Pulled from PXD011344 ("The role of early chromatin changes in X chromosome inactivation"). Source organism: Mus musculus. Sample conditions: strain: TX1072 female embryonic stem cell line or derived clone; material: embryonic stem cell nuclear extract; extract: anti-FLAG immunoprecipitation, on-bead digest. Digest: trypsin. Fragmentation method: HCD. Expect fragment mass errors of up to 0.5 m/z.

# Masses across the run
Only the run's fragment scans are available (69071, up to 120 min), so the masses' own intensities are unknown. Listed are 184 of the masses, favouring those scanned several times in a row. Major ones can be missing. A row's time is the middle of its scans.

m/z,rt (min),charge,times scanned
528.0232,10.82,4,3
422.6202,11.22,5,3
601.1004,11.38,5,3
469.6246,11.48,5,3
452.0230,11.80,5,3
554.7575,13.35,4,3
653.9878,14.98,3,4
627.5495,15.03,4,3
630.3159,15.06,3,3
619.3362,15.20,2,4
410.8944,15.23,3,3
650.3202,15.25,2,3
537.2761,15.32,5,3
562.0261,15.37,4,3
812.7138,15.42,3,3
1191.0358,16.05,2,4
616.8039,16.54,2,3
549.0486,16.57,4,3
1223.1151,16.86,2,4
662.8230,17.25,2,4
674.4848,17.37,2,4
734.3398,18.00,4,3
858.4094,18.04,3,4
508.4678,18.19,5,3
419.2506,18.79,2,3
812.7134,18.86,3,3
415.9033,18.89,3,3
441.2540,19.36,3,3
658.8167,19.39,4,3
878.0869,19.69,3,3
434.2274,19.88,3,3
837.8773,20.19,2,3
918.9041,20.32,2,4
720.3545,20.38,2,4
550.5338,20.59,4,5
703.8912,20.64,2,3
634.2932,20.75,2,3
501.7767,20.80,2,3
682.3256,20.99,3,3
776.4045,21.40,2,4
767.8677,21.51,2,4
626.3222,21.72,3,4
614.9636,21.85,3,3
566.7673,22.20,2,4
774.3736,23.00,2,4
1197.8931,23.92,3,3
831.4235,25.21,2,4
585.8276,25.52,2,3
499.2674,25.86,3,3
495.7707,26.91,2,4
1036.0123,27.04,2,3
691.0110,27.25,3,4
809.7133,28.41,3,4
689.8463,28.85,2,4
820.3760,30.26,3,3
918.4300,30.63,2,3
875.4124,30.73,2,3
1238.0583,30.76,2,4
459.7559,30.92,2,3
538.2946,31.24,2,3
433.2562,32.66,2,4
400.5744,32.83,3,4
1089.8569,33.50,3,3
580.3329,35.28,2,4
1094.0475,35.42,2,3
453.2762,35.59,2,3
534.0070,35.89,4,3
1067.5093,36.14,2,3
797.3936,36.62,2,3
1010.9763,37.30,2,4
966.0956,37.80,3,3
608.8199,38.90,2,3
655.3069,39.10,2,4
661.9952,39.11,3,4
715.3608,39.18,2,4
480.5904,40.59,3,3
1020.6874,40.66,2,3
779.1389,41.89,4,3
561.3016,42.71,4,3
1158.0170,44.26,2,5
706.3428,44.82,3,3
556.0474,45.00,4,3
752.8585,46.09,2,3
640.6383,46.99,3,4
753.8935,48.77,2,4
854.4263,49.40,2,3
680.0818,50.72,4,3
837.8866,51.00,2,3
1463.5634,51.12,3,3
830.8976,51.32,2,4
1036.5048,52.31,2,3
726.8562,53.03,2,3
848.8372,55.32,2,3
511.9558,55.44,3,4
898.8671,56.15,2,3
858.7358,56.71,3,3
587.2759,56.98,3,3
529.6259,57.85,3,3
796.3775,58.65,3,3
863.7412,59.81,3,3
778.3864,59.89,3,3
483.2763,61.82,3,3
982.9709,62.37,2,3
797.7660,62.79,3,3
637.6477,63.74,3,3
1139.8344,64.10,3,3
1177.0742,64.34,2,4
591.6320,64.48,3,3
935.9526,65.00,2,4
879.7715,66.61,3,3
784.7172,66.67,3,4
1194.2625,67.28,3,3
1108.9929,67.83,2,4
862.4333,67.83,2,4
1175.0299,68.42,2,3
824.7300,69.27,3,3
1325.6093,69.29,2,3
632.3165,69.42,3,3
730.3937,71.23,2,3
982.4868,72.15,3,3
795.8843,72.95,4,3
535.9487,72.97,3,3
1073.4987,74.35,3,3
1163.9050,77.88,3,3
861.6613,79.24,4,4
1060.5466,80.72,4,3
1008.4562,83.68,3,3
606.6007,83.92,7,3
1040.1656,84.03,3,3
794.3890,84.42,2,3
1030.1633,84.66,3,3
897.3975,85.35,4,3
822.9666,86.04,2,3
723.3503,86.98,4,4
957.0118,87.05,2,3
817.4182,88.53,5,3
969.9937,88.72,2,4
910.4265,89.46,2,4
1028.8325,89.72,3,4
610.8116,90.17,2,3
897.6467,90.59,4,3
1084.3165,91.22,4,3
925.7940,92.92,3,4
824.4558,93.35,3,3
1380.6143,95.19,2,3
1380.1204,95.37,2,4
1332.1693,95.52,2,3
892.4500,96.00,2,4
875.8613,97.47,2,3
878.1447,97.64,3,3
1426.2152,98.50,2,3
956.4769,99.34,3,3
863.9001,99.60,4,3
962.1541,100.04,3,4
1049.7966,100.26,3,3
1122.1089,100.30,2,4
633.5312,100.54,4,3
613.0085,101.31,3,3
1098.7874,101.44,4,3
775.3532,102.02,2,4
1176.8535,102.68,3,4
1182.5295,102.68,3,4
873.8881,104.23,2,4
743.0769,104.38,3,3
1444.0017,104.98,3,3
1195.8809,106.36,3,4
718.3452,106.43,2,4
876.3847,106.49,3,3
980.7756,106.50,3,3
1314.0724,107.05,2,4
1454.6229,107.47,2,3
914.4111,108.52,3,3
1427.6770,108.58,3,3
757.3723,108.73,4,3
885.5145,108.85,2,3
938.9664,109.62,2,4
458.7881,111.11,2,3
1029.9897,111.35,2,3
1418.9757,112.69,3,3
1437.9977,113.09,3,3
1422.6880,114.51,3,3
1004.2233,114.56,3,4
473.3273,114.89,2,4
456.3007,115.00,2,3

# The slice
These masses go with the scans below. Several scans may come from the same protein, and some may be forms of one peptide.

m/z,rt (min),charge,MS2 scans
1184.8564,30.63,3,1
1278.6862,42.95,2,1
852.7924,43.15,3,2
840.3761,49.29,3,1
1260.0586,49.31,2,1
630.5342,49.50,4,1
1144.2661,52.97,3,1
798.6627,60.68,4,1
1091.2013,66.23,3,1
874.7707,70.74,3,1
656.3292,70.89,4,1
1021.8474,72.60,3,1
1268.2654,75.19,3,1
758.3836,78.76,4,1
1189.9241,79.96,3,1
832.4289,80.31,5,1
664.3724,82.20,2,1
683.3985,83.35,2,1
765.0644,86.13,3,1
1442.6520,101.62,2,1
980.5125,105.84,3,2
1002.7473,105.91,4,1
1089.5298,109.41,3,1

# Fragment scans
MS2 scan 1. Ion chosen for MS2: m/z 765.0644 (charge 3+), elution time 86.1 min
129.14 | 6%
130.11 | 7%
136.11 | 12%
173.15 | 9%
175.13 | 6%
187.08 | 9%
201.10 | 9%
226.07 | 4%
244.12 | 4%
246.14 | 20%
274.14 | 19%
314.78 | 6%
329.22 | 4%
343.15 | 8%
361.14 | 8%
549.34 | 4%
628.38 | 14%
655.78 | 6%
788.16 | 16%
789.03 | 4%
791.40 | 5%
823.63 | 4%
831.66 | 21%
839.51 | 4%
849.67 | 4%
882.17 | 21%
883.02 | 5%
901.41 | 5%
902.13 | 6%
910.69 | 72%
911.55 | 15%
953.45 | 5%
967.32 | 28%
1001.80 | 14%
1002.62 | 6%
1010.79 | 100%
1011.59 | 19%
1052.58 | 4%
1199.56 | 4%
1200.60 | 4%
Peak annotations:
- 136.11: immonium Y
- 175.13: y(1)
- 226.07: y(3)++
- 246.14: a(2)
- 274.14: b(2)
- 343.15: b(3)-H2O
- 361.14: b(3)
- 788.16: y(13)++
- 823.63: y(6)
- 831.66: y(14)++
- 882.17: y(15)++
- 910.69: y(16)++
- 967.32: y(17)++
- 1001.80: y(18)-H2O++
- 1010.79: y(18)++
Candidate peptides:
* SWSLGTSPLEVLAERESIYR [fairly high]

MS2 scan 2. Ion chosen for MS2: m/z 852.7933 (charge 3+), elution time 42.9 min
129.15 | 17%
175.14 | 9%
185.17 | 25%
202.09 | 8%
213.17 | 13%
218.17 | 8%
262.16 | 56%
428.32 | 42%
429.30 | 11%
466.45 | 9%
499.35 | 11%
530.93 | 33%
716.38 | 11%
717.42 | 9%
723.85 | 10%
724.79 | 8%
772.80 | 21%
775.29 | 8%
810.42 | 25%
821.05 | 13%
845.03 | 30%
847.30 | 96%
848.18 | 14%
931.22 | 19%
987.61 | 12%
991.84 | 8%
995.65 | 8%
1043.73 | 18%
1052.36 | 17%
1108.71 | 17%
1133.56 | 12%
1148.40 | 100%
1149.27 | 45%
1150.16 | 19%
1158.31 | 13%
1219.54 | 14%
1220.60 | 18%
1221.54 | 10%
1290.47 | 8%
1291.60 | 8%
Peak annotations:
- 175.14: y(1)
- 262.16: y(2)
- 466.45: y(8)++
- 530.93: y(9)++
- 723.85: y(12)++
- 772.80: y(20)+++
- 775.29: y(7)
- 810.42: y(21)+++
- 845.03: y(14)++
- 931.22: y(16)++
- 991.84: b(17)++
- 995.65: y(17)++
- 1052.36: y(18)++
- 1108.71: y(19)++
- 1148.40: b(20)++
- 1158.31: y(20)++
- 1290.47: y(11)
- 1291.60: y(11) 13C
Candidate peptides:
* KLVIIEGDLERTEERAELAESR [high]

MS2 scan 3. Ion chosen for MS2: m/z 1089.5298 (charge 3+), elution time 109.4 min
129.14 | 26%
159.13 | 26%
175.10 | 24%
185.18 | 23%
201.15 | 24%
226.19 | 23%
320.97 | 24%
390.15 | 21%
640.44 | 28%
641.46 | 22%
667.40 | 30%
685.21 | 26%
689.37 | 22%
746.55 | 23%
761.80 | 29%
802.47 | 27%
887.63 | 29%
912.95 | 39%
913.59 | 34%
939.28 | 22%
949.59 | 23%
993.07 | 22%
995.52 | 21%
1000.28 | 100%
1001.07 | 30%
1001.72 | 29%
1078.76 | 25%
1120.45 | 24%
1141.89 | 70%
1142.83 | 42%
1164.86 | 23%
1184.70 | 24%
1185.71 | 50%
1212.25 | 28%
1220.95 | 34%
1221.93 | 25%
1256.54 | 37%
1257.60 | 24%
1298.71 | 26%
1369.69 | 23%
Peak annotations: no ion series assigned
Candidate peptides: no confident match

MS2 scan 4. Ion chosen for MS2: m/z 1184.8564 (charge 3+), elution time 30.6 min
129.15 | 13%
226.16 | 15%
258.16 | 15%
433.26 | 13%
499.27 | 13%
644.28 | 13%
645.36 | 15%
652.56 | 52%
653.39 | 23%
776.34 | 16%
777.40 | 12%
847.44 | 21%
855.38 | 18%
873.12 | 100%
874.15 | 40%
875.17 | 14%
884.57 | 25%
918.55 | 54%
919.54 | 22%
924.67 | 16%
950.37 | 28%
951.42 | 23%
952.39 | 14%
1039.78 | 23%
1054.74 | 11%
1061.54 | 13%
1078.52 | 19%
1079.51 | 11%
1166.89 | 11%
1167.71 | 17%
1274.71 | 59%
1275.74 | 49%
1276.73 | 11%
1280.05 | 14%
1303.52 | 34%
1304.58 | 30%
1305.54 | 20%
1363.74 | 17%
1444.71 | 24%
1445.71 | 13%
Peak annotations:
- 129.15: y(1)-H2O or y(2)-H2O++
- 258.16: y(2)-NH3
- 433.26: y(4)
- 499.27: b(5)-H2O
- 644.28: y(6)-H2O
- 645.36: b(6)
- 652.56: y(12)++
- 776.34: y(7)
- 847.44: y(8)
- 855.38: b(8) or y(16)++
- 884.57: b(17)-H2O++
- 950.37: y(9)
- 1078.52: y(10)
- 1079.51: y(10) 13C
- 1303.52: y(12)
- 1304.58: y(12) 13C
Candidate peptides:
* TSLSQKPLNNNSEGDAEGFGSDPQQCANNDSAQK selected as M+1 [medium]
* TSLSQKPLNNNSEGDAEGFGSDPQQ[+0.9840]CANNDSAQK [very low]
* TSLSQKPLNNNSEGDAEGFGSDPQ[+0.9840]QCANNDSAQK [very low]

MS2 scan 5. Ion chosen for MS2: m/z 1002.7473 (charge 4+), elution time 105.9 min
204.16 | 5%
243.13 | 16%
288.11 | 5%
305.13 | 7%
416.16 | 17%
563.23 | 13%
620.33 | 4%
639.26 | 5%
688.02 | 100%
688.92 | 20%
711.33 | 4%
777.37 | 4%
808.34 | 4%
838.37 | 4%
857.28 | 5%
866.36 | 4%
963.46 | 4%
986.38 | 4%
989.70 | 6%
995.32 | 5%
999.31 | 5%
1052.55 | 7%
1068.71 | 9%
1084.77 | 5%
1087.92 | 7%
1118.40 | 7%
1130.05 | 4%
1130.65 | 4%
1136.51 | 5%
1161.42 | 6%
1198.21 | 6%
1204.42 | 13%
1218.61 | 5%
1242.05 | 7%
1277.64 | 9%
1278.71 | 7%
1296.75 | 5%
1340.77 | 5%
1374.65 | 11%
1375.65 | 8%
Peak annotations:
- 204.16: y(2)
- 639.26: y(13)++
- 688.02: y(14)++
- 1052.55: y(11)
- 1068.71: y(32)+++
- 1277.64: y(13)
- 1278.71: y(13) 13C
- 1296.75: y(26)++
- 1374.65: y(14)
- 1375.65: y(14) 13C
Candidate peptides:
* [+43.0058]-MNQFGPSALINLSSFSSVKPEPASTPPQGSMANSTTVGK [very low]

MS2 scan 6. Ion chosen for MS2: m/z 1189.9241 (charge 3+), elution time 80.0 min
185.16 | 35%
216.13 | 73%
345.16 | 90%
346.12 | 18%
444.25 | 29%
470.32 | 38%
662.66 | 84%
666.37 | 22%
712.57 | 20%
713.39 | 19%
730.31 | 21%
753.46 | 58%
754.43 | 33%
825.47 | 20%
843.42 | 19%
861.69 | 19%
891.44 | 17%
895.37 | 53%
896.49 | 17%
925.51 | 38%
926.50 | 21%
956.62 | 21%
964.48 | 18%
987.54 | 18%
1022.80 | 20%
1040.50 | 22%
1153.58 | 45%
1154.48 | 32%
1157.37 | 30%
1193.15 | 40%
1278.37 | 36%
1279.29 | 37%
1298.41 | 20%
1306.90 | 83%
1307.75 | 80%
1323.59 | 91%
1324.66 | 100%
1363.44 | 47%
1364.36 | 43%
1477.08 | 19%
Peak annotations:
- 216.13: b(2)
- 345.16: b(3)
- 444.25: b(4)
- 470.32: y(4)
- 666.37: y(6)
- 730.31: b(8)
- 753.46: y(7)
- 754.43: y(7) 13C
- 825.47: b(9)-H2O
- 843.42: b(9)
- 861.69: y(17)++
- 925.51: y(9)
- 926.50: y(9) 13C
- 956.62: b(10)
- 1040.50: y(10)
- 1278.37: y(25)++
- 1306.90: y(26)++
- 1323.59: y(13)
- 1363.44: y(27)++
- 1477.08: y(30)++
Candidate peptides:
* SQEVTAGGILGPGNHLLDSPSLTPGEDGDSPVPTPR [fairly high]

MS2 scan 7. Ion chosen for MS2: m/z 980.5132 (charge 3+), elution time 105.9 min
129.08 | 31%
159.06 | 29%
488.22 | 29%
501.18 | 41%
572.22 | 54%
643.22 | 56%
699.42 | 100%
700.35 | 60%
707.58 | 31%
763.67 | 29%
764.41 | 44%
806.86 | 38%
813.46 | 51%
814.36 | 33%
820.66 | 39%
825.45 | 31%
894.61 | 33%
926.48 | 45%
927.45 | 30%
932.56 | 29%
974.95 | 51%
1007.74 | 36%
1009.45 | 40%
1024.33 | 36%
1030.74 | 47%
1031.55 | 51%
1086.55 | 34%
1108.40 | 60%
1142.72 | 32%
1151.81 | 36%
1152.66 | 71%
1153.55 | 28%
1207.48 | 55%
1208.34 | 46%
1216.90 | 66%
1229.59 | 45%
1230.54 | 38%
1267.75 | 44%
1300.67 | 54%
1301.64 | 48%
Peak annotations:
- 159.06: immonium W
- 488.22: y(4)
- 699.42: y(6)
- 700.35: y(6) 13C
- 707.58: y(13)++
- 763.67: b(13)++
- 813.46: y(7)
- 814.36: y(7) 13C
- 820.66: b(14)++
- 926.48: y(8)
- 927.45: y(8) 13C
- 1007.74: b(18)++
- 1142.72: y(10)
- 1229.59: y(11)
- 1230.54: y(11) 13C
- 1300.67: y(12)
- 1301.64: y(12) 13C
Candidate peptides:
* IPLRSPYSWGLQQLASCLLNPNPSER [fairly high]

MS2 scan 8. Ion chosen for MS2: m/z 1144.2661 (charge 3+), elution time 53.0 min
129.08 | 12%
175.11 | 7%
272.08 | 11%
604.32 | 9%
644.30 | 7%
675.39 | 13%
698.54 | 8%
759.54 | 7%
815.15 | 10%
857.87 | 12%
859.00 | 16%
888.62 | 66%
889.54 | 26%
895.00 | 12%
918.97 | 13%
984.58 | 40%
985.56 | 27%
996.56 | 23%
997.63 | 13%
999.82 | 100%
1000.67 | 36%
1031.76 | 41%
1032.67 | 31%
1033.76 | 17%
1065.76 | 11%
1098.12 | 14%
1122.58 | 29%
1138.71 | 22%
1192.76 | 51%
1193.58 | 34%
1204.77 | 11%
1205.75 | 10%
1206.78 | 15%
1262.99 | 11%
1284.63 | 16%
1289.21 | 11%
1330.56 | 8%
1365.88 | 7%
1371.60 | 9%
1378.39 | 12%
Peak annotations:
- 129.08: y(1)-H2O
- 604.32: y(7)
- 675.39: y(8)
- 984.58: y(11)
- 1284.63: y(14)
- 1371.60: y(15)
- 1378.39: b(28)++
Candidate peptides:
* APPNSSVTGTHVAQIQAQGITSTAQPLVAGTANGGK selected as M+1 [low]

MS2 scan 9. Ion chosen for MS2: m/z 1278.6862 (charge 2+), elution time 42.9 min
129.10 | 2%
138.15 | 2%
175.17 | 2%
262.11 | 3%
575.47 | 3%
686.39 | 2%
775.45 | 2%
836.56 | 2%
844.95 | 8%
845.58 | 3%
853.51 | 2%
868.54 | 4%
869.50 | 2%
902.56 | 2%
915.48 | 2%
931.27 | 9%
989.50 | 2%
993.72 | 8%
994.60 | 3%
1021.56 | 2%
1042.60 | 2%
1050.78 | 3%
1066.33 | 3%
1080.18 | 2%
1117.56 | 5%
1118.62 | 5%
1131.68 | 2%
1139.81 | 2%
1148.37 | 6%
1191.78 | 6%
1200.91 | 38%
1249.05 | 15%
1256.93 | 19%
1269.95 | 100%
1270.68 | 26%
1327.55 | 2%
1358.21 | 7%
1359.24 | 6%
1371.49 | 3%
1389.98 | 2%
The same neutral mass as scan 2, in a different charge state and at about the same time. Shared peaks include scan 2's y(1), y(2), y(7) and y(14)++.
Peak annotations:
- 175.17: y(1)
- 262.11: y(2)
- 575.47: y(5)
- 686.39: y(6)-H2O
- 775.45: y(7)
- 844.95: y(14)++
- 868.54: b(8)
- 869.50: b(8) 13C
- 902.56: y(15)++
- 931.27: y(8) or y(16)++
- 1191.78: b(21)++
- 1269.95: parent-H2O++
Candidate peptides:
* KLVIIEGDLERTEERAELAESR [fairly high]

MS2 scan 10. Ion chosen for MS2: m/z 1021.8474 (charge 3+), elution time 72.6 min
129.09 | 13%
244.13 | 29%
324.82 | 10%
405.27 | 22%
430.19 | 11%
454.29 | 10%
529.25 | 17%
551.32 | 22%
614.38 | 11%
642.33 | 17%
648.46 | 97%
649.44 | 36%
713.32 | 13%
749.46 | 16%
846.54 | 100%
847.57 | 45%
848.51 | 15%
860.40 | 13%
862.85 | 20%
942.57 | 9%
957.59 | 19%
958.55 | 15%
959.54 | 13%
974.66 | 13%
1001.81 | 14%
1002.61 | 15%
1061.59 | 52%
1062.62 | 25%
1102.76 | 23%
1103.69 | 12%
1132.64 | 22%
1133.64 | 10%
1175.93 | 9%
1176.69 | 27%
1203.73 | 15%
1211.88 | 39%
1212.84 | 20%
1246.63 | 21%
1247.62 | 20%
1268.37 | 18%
Peak annotations:
- 129.09: b(2)
- 244.13: y(2)
- 324.82: y(6)++
- 430.19: a(5)
- 454.29: y(4)
- 529.25: b(6)
- 551.32: y(5)
- 642.33: b(7)
- 648.46: y(6)
- 649.44: y(6) 13C
- 713.32: b(8)
- 749.46: y(7)
- 846.54: y(8)
- 847.57: y(8) 13C
- 860.40: b(9)
- 957.59: y(9)-NH3 or b(19)-H2O++
- 974.66: y(9)
- 1001.81: b(20)++
- 1061.59: y(10)
- 1062.62: y(10) 13C
- 1102.76: y(21)++
- 1132.64: y(11)
- 1133.64: y(11) 13C
- 1175.93: y(22)++
- 1211.88: y(23)++
- 1246.63: y(12)
- 1247.62: y(12) 13C
- 1268.37: y(24)++
Candidate peptides:
* GAVDDAIAFGEKTDQEGLNASQPTPPPLPK [high]

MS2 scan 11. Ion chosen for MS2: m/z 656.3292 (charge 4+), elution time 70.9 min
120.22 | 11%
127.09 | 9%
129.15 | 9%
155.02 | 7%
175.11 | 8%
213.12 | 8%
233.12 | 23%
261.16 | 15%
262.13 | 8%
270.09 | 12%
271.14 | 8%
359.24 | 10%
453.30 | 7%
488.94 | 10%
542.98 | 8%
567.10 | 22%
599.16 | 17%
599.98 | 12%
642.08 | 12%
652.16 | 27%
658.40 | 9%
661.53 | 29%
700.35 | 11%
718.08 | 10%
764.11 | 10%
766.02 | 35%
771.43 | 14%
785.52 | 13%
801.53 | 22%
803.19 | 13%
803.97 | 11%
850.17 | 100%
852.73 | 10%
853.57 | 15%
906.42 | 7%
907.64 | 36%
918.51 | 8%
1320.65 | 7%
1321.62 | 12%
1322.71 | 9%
Peak annotations:
- 120.22: immonium F
- 175.11: y(1)
- 359.24: y(3)
- 453.30: b(8)-H2O++
- 652.16: parent-H2O++++
- 658.40: y(6)
- 700.35: y(18)+++
- 771.43: y(7)
- 803.19: y(21)+++
- 850.17: y(15)++
- 852.73: b(15)++
- 906.42: b(8)-NH3
- 907.64: y(16)++
- 918.51: y(8)
Candidate peptides:
* QSLPVHFNIQQDCGHFLAEVPSR [fairly high]

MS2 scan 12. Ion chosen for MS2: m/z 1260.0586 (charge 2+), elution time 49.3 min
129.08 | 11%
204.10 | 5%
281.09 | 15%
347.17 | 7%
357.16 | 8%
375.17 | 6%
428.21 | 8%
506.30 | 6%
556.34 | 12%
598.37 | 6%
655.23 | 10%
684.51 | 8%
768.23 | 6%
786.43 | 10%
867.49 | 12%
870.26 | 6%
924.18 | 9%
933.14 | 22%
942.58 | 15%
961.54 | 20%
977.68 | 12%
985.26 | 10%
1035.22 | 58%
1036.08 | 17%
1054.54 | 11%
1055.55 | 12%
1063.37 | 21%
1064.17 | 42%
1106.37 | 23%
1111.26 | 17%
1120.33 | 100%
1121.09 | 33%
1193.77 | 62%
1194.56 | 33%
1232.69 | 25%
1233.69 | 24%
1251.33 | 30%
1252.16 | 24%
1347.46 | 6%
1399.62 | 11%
Peak annotations:
- 281.09: y(2)
- 357.16: b(3)
- 428.21: b(4)
- 556.34: b(5)
- 598.37: y(5)
- 655.23: y(6)
- 684.51: b(6)
- 768.23: y(7)-H2O
- 786.43: y(7)
- 867.49: b(15)++
- 933.14: b(16)++
- 942.58: b(8)
- 961.54: b(17)++
- 1035.22: b(18)++
- 1120.33: b(20)++
- 1193.77: b(21)++
- 1232.69: y(11)
- 1233.69: y(11) 13C
- 1251.33: parent-H2O++
Candidate peptides:
* KVEAKKEESEESEDDMGFGLFD [high]

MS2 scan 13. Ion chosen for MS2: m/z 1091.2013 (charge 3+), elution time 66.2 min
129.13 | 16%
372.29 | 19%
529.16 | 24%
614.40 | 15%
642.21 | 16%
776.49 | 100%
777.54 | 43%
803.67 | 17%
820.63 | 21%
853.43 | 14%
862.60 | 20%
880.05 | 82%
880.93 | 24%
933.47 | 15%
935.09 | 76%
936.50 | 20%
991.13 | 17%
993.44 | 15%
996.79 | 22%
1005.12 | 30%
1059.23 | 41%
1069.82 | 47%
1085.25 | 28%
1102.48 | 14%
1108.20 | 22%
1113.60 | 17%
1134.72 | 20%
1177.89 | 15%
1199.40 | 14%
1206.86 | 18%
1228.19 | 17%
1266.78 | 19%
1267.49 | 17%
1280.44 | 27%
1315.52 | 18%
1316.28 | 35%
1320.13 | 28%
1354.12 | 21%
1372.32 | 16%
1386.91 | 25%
Peak annotations:
- 129.13: b(2) or y(1)-H2O
- 372.29: y(3)
- 529.16: b(6)
- 614.40: a(7)
- 642.21: b(7)
- 776.49: y(7)
- 777.54: y(7) 13C
- 993.44: b(20)-NH3++ or b(20)-H2O++
- 1085.25: parent-H2O+++
- 1113.60: y(20)++
- 1177.89: y(21)++
- 1206.86: y(22)++
- 1266.78: y(24)-H3PO4++
- 1280.44: y(23)++
- 1315.52: y(24)++
- 1372.32: y(25)++
Candidate peptides:
* GAVDDAIAFGEKTDQEGLNASQPT[+79.9663]PPPLPKK [low]
* GAVDDAIAFGEKTDQEGLNAS[+79.9663]QPTPPPLPKK [very low]
Positional isomers that this scan does not fully resolve.

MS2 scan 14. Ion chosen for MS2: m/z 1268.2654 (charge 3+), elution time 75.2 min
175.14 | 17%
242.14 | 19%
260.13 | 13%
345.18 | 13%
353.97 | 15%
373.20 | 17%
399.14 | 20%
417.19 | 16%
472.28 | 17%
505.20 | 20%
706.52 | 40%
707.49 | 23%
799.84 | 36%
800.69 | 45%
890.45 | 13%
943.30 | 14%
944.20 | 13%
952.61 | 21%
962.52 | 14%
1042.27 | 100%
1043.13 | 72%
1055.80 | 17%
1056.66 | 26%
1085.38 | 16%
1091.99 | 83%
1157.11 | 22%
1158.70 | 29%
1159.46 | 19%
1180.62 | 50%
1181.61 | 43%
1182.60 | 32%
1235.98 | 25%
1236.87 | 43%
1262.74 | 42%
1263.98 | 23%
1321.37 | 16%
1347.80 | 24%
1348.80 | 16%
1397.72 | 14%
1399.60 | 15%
Peak annotations:
- 175.14: y(1)
- 399.14: y(3)-H2O
- 417.19: y(3)
Candidate peptides:
* HPVTGQFSSENSEYVLREEPHPHMSKPERNQR [low]

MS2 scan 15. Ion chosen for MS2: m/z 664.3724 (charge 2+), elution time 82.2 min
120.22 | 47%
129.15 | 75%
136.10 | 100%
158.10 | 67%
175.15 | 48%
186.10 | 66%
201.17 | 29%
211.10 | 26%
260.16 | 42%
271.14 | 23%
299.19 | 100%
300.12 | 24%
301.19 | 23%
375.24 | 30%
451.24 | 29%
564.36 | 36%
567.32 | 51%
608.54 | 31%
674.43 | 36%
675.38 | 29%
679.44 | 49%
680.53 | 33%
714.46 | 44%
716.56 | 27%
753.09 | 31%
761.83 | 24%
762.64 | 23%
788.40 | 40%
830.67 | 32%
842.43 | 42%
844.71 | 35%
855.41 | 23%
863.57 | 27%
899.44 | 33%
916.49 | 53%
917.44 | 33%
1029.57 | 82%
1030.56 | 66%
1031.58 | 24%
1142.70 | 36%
Peak annotations:
- 129.15: y(1)-H2O
- 158.10: a(2)
- 186.10: b(2)
- 260.16: y(2)
- 271.14: a(3)
- 299.19: b(3)
- 375.24: y(3)
- 674.43: y(5)
- 788.40: y(6)
- 916.49: y(7)
- 917.44: y(7) 13C
- 1029.57: y(8)
- 1030.56: y(8) 13C
- 1142.70: y(9)
Candidate peptides:
* NALLQNWLDIK [high]

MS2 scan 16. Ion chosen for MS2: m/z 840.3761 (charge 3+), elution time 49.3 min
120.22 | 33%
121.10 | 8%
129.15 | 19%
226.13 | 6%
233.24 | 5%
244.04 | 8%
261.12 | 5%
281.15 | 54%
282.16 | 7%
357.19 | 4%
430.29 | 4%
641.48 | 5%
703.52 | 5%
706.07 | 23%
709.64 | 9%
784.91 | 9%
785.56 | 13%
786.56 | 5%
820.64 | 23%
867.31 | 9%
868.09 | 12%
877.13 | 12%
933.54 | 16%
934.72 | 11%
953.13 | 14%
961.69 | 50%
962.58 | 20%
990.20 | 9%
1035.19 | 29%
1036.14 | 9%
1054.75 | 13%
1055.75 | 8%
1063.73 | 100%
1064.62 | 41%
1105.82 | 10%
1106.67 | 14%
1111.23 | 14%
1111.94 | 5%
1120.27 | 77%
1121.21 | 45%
The same neutral mass as scan 12, in a different charge state and at about the same time. Recurring here: scan 12's b(3), b(15)++, b(17)++, b(18)++, b(20)++ and y(2).
Peak annotations:
- 120.22: immonium F
- 281.15: y(2)
- 357.19: b(3)
- 641.48: b(17)+++
- 709.64: b(19)+++
- 785.56: a(7)
- 867.31: b(15)++
- 961.69: b(17)++
- 1035.19: b(18)++
- 1054.75: b(19)-H2O++
- 1063.73: b(19)++
- 1111.23: b(20)-H2O++
- 1120.27: b(20)++
Candidate peptides:
* KVEAKKEESEESEDDMGFGLFD [fairly high]

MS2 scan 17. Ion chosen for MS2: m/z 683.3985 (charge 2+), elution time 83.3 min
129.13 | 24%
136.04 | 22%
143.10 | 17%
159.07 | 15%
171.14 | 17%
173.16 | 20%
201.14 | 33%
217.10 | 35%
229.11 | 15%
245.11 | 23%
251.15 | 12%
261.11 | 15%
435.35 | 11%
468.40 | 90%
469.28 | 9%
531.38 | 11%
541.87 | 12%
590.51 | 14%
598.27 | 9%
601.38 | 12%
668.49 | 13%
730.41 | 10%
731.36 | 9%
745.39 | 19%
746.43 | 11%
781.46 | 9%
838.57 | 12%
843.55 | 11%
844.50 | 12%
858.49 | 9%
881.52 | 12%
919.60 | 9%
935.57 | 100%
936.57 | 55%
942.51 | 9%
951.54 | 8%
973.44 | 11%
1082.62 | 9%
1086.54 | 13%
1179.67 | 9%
Peak annotations:
- 159.07: a(2)
- 468.40: y(4)
- 469.28: y(4) 13C
- 541.87: y(10)++
- 590.51: y(11)++
- 668.49: y(6)
- 781.46: y(7)
- 838.57: y(8)
- 935.57: y(9)
- 936.57: y(9) 13C
- 1082.62: y(10)
- 1179.67: y(11)
Candidate peptides:
* VSPFPGLSIPVPR [high]

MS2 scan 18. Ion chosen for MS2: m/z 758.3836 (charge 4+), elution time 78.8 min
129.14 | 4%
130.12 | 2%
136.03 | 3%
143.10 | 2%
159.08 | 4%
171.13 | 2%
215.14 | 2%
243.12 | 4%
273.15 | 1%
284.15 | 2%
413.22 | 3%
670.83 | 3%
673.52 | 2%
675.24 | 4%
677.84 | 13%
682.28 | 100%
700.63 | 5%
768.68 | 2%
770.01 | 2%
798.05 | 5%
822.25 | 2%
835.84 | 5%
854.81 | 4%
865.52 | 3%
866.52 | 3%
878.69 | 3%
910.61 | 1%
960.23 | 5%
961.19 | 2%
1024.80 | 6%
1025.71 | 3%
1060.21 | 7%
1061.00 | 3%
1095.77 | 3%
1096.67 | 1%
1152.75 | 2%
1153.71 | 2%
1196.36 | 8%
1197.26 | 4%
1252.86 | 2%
Peak annotations:
- 129.14: y(1)-H2O
- 215.14: b(2)
- 284.15: y(2)
- 413.22: y(8)++
- 677.84: b(19)-NH3+++ or b(19)-H2O+++
- 682.28: b(6)
- 960.23: b(18)++
- 1024.80: b(19)++
- 1060.21: b(20)++
Candidate peptides:
* LTTLRPGGAQDPEHKMVSQ[+0.9840]ASDIQGAGHK [very low]
* LTTLRPGGAQ[+0.9840]DPEHKMVSQASDIQGAGHK [very low]
* LTTLRPGGAQDPEHKMVSQASDIQGAGHK selected as M+1 [very low]
* LTTLRPGGAQDPEHKMVSQASDIQ[+0.9840]GAGHK [very low]

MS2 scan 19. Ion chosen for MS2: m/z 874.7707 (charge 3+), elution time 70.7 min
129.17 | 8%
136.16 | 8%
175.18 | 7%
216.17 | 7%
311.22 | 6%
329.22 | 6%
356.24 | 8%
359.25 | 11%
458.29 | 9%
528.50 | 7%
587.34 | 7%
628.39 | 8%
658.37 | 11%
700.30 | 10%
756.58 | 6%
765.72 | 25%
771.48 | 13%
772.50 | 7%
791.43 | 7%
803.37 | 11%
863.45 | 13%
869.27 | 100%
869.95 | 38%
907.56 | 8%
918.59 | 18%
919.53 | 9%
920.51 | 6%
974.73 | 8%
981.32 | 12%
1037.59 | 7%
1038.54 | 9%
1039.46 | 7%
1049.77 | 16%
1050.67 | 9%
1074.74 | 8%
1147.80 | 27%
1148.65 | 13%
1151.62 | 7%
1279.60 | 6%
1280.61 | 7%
Same neutral mass as scan 11, at another charge and at about the same time. Recurring here: scan 11's y(1), y(3), y(6), y(7), y(8), y(16)++, y(18)+++ and y(21)+++.
Peak annotations:
- 175.18: y(1)
- 216.17: b(2)
- 311.22: b(3)-H2O
- 329.22: b(3)
- 359.25: y(3)
- 458.29: y(4)
- 528.50: y(9)++
- 587.34: y(5)
- 658.37: y(6)
- 700.30: y(18)+++
- 765.72: y(20)+++
- 771.48: y(7)
- 772.50: y(7) 13C
- 791.43: b(7)-H2O
- 803.37: y(21)+++
- 907.56: y(16)++
- 918.59: y(8)
- 919.53: y(8) 13C
- 981.32: y(17)++
- 1037.59: y(9)-H2O
- 1038.54: y(9)-NH3
- 1039.46: y(9)-NH3 13C
- 1049.77: y(18)++
- 1147.80: y(20)++
Candidate peptides:
* QSLPVHFNIQQDCGHFLAEVPSR [high]

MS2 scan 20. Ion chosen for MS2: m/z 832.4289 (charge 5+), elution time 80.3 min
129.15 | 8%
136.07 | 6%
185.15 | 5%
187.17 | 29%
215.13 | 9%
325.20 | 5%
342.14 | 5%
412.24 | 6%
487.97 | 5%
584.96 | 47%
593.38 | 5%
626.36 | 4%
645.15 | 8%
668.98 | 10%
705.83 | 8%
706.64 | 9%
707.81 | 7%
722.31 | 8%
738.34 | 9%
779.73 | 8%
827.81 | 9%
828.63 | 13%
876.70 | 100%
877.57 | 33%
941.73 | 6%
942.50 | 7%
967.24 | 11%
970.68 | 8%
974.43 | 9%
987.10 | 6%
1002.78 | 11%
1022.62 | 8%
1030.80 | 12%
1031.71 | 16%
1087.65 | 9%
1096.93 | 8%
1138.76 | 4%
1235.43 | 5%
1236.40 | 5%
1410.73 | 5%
Peak annotations:
- 136.07: immonium Y
- 187.17: a(2)
- 215.13: b(2)
- 487.97: y(8)++
- 593.38: y(5)
- 626.36: b(6)
- 705.83: y(12)++
- 722.31: y(6)
- 779.73: y(13)++
- 827.81: y(14)++
- 828.63: parent-H2O^5
- 876.70: y(15)++
- 970.68: y(17)++
- 974.43: y(8)
- 1087.65: y(9)
- 1410.73: y(12)
Candidate peptides:
* TIPVKSPNLSEIKFNSYNNAGMPPFPIIIHDEPSYAR selected as M+1 [low]
* TIPVKSPNLSEIKFN[+0.9840]SYNNAGMPPFPIIIHDEPSYAR [very low]
* TIPVKSPNLSEIKFNSYN[+0.9840]NAGMPPFPIIIHDEPSYAR [very low]
* TIPVKSPNLSEIKFNSYNN[+0.9840]AGMPPFPIIIHDEPSYAR [very low]
The extra dalton could be deamidation or an isotope peak.

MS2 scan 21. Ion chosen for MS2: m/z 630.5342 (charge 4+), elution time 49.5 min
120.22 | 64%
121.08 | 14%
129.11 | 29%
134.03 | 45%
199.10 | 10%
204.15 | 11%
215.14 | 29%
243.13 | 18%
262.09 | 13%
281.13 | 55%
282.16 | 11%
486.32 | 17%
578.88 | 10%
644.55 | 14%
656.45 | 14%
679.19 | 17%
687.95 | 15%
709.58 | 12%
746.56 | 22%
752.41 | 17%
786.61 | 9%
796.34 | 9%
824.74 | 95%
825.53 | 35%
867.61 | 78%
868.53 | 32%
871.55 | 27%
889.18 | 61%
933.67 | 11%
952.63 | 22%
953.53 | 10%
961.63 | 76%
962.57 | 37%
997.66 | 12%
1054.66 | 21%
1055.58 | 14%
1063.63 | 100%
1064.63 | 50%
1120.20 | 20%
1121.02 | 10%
The same neutral mass as scan 16, at another charge and at about the same time. The peaks in common include that scan's b(15)++, b(17)++, b(19)++, b(19)+++, b(20)++ and y(2).
Peak annotations:
- 120.22: immonium F
- 134.03: y(1)
- 281.13: y(2)
- 578.88: b(15)+++
- 644.55: b(11)++
- 656.45: a(6)
- 679.19: b(12)-H2O++ or b(12)-NH3++
- 687.95: b(12)++
- 709.58: b(19)+++
- 752.41: b(13)++
- 796.34: b(21)+++ or b(7)-NH3
- 867.61: b(15)++
- 952.63: b(17)-H2O++
- 961.63: b(17)++
- 1054.66: b(19)-H2O++
- 1063.63: b(19)++
- 1120.20: b(20)++
Candidate peptides:
* KVEAKKEESEESEDDMGFGLFD [fairly high]

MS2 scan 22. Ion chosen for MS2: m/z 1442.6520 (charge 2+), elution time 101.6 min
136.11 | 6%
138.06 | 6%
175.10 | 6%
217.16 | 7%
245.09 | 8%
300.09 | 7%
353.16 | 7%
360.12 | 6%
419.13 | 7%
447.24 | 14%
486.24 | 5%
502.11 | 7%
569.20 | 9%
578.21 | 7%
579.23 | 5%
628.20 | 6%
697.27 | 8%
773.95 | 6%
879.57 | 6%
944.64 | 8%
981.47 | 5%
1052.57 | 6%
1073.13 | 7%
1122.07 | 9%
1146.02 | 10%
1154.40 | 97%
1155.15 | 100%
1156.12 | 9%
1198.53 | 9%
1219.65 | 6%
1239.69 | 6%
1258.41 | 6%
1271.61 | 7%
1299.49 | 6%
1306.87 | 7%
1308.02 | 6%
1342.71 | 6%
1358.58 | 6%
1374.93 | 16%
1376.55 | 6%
Peak annotations:
- 136.11: immonium Y
- 300.09: b(3)
- 419.13: a(4)
- 447.24: b(4)
- 578.21: b(5)
- 697.27: y(6)
- 1154.40: y(21)++
- 1219.65: y(22)++
- 1239.69: y(10)
Candidate peptides:
* SDPFMPPSASEPLSTTWNELNYMGGR [fairly high]

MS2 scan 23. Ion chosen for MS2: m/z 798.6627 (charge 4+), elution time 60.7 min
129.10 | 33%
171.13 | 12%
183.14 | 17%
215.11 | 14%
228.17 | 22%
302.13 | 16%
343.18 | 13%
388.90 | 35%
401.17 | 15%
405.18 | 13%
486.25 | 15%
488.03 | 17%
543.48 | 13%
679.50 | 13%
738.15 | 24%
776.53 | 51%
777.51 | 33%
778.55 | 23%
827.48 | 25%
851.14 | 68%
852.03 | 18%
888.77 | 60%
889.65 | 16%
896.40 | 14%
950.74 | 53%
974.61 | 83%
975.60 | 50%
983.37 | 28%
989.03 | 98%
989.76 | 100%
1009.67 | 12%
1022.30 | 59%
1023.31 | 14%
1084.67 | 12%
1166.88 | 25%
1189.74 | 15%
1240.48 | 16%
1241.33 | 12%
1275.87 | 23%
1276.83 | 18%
Against scan 10, this peptide measures about 128.10 Da heavier. Shared peaks include scan 10's b(2). Moved by the same mass, divided by the ion's charge: scan 10's y(5) to 679.50 (y(6) here), y(6) to 776.53 (y(7) here), y(6)++ to 388.90 (y(7)++ here), y(8) to 974.61 (y(9) here), y(10) to 1189.74 (y(11) here).
Peak annotations:
- 129.10: b(2)
- 228.17: b(3)
- 343.18: b(4)
- 388.90: y(7)++
- 488.03: y(9)++
- 679.50: y(6)
- 776.53: y(7)
- 777.51: y(7) 13C
- 827.48: y(23)+++
- 851.14: y(24)+++
- 888.77: y(25)+++
- 950.74: y(27)+++
- 974.61: y(9)
- 975.60: y(9) 13C
- 989.03: y(28)+++
- 1009.67: y(19)++
- 1022.30: y(29)+++
- 1084.67: y(10)-H2O
- 1166.88: y(22)++
- 1189.74: y(11)
- 1240.48: y(23)++
- 1275.87: y(24)++
Candidate peptides:
* GAVDDAIAFGEKTDQEGLNASQPTPPPLPKK [fairly high]

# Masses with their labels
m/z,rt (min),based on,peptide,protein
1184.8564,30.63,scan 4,TSLSQKPLNNNSEGDAEGFGSDPQQCANNDSAQK selected as M+1 (uncertain),"Peak1, if the peptide is right"
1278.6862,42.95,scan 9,KLVIIEGDLERTEERAELAESR,Tpm3 (or a close relative)
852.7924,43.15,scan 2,KLVIIEGDLERTEERAELAESR,Tpm3 (or a close relative)
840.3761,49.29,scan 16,KVEAKKEESEESEDDMGFGLFD,Rplp1
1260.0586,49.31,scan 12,KVEAKKEESEESEDDMGFGLFD,Rplp1
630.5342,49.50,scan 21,KVEAKKEESEESEDDMGFGLFD,Rplp1
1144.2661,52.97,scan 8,APPNSSVTGTHVAQIQAQGITSTAQPLVAGTANGGK selected as M+1 (uncertain),"Chd8, if the peptide is right"
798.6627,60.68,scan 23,GAVDDAIAFGEKTDQEGLNASQPTPPPLPKK,Peak1
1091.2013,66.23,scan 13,GAVDDAIAFGEKTDQEGLNASQPT[+79.9663]PPPLPKK (site uncertain),Peak1
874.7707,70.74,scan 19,QSLPVHFNIQQDCGHFLAEVPSR,Peak1
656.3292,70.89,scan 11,QSLPVHFNIQQDCGHFLAEVPSR,Peak1
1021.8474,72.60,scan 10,GAVDDAIAFGEKTDQEGLNASQPTPPPLPK,Peak1
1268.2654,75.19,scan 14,HPVTGQFSSENSEYVLREEPHPHMSKPERNQR (uncertain),-
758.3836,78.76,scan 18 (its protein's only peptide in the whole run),LTTLRPGGAQDPEHKMVSQ[+0.9840]ASDIQGAGHK (only a guess),"Adprhl1, if the peptide is right (rests on one peptide)"
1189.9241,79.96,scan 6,SQEVTAGGILGPGNHLLDSPSLTPGEDGDSPVPTPR,Chd8
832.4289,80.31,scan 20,TIPVKSPNLSEIKFNSYNNAGMPPFPIIIHDEPSYAR selected as M+1 (uncertain),"Peak1, if the peptide is right"
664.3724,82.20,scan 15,NALLQNWLDIK,Peak1
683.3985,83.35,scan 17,VSPFPGLSIPVPR,a variant or close relative of Chd8
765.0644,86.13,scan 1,SWSLGTSPLEVLAERESIYR,Mical3
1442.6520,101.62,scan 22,SDPFMPPSASEPLSTTWNELNYMGGR,Akap8
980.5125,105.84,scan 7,IPLRSPYSWGLQQLASCLLNPNPSER,Peak1
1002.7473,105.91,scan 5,[+43.0058]-MNQFGPSALINLSSFSSVKPEPASTPPQGSMANSTTVGK (only a guess),"Taf12, if the peptide is right"
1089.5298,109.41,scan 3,unknown,-

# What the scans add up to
- Scans 6 and 17: 2 peptides of Chromodomain-helicase-DNA-binding protein 8 (Chd8, Q09XV5) or of its close relatives. Scan 8 may belong here too.
- Scans 7, 10, 11, 13, 15, 19 and 23: 5 peptides of Inactive tyrosine-protein kinase PEAK1 (Peak1, Q69Z38). These scans cover residues 1118-1148, 1368-1390, 1617-1642 and 1677-1687 of its 1735 residues. Scans 4 and 20 may belong here too.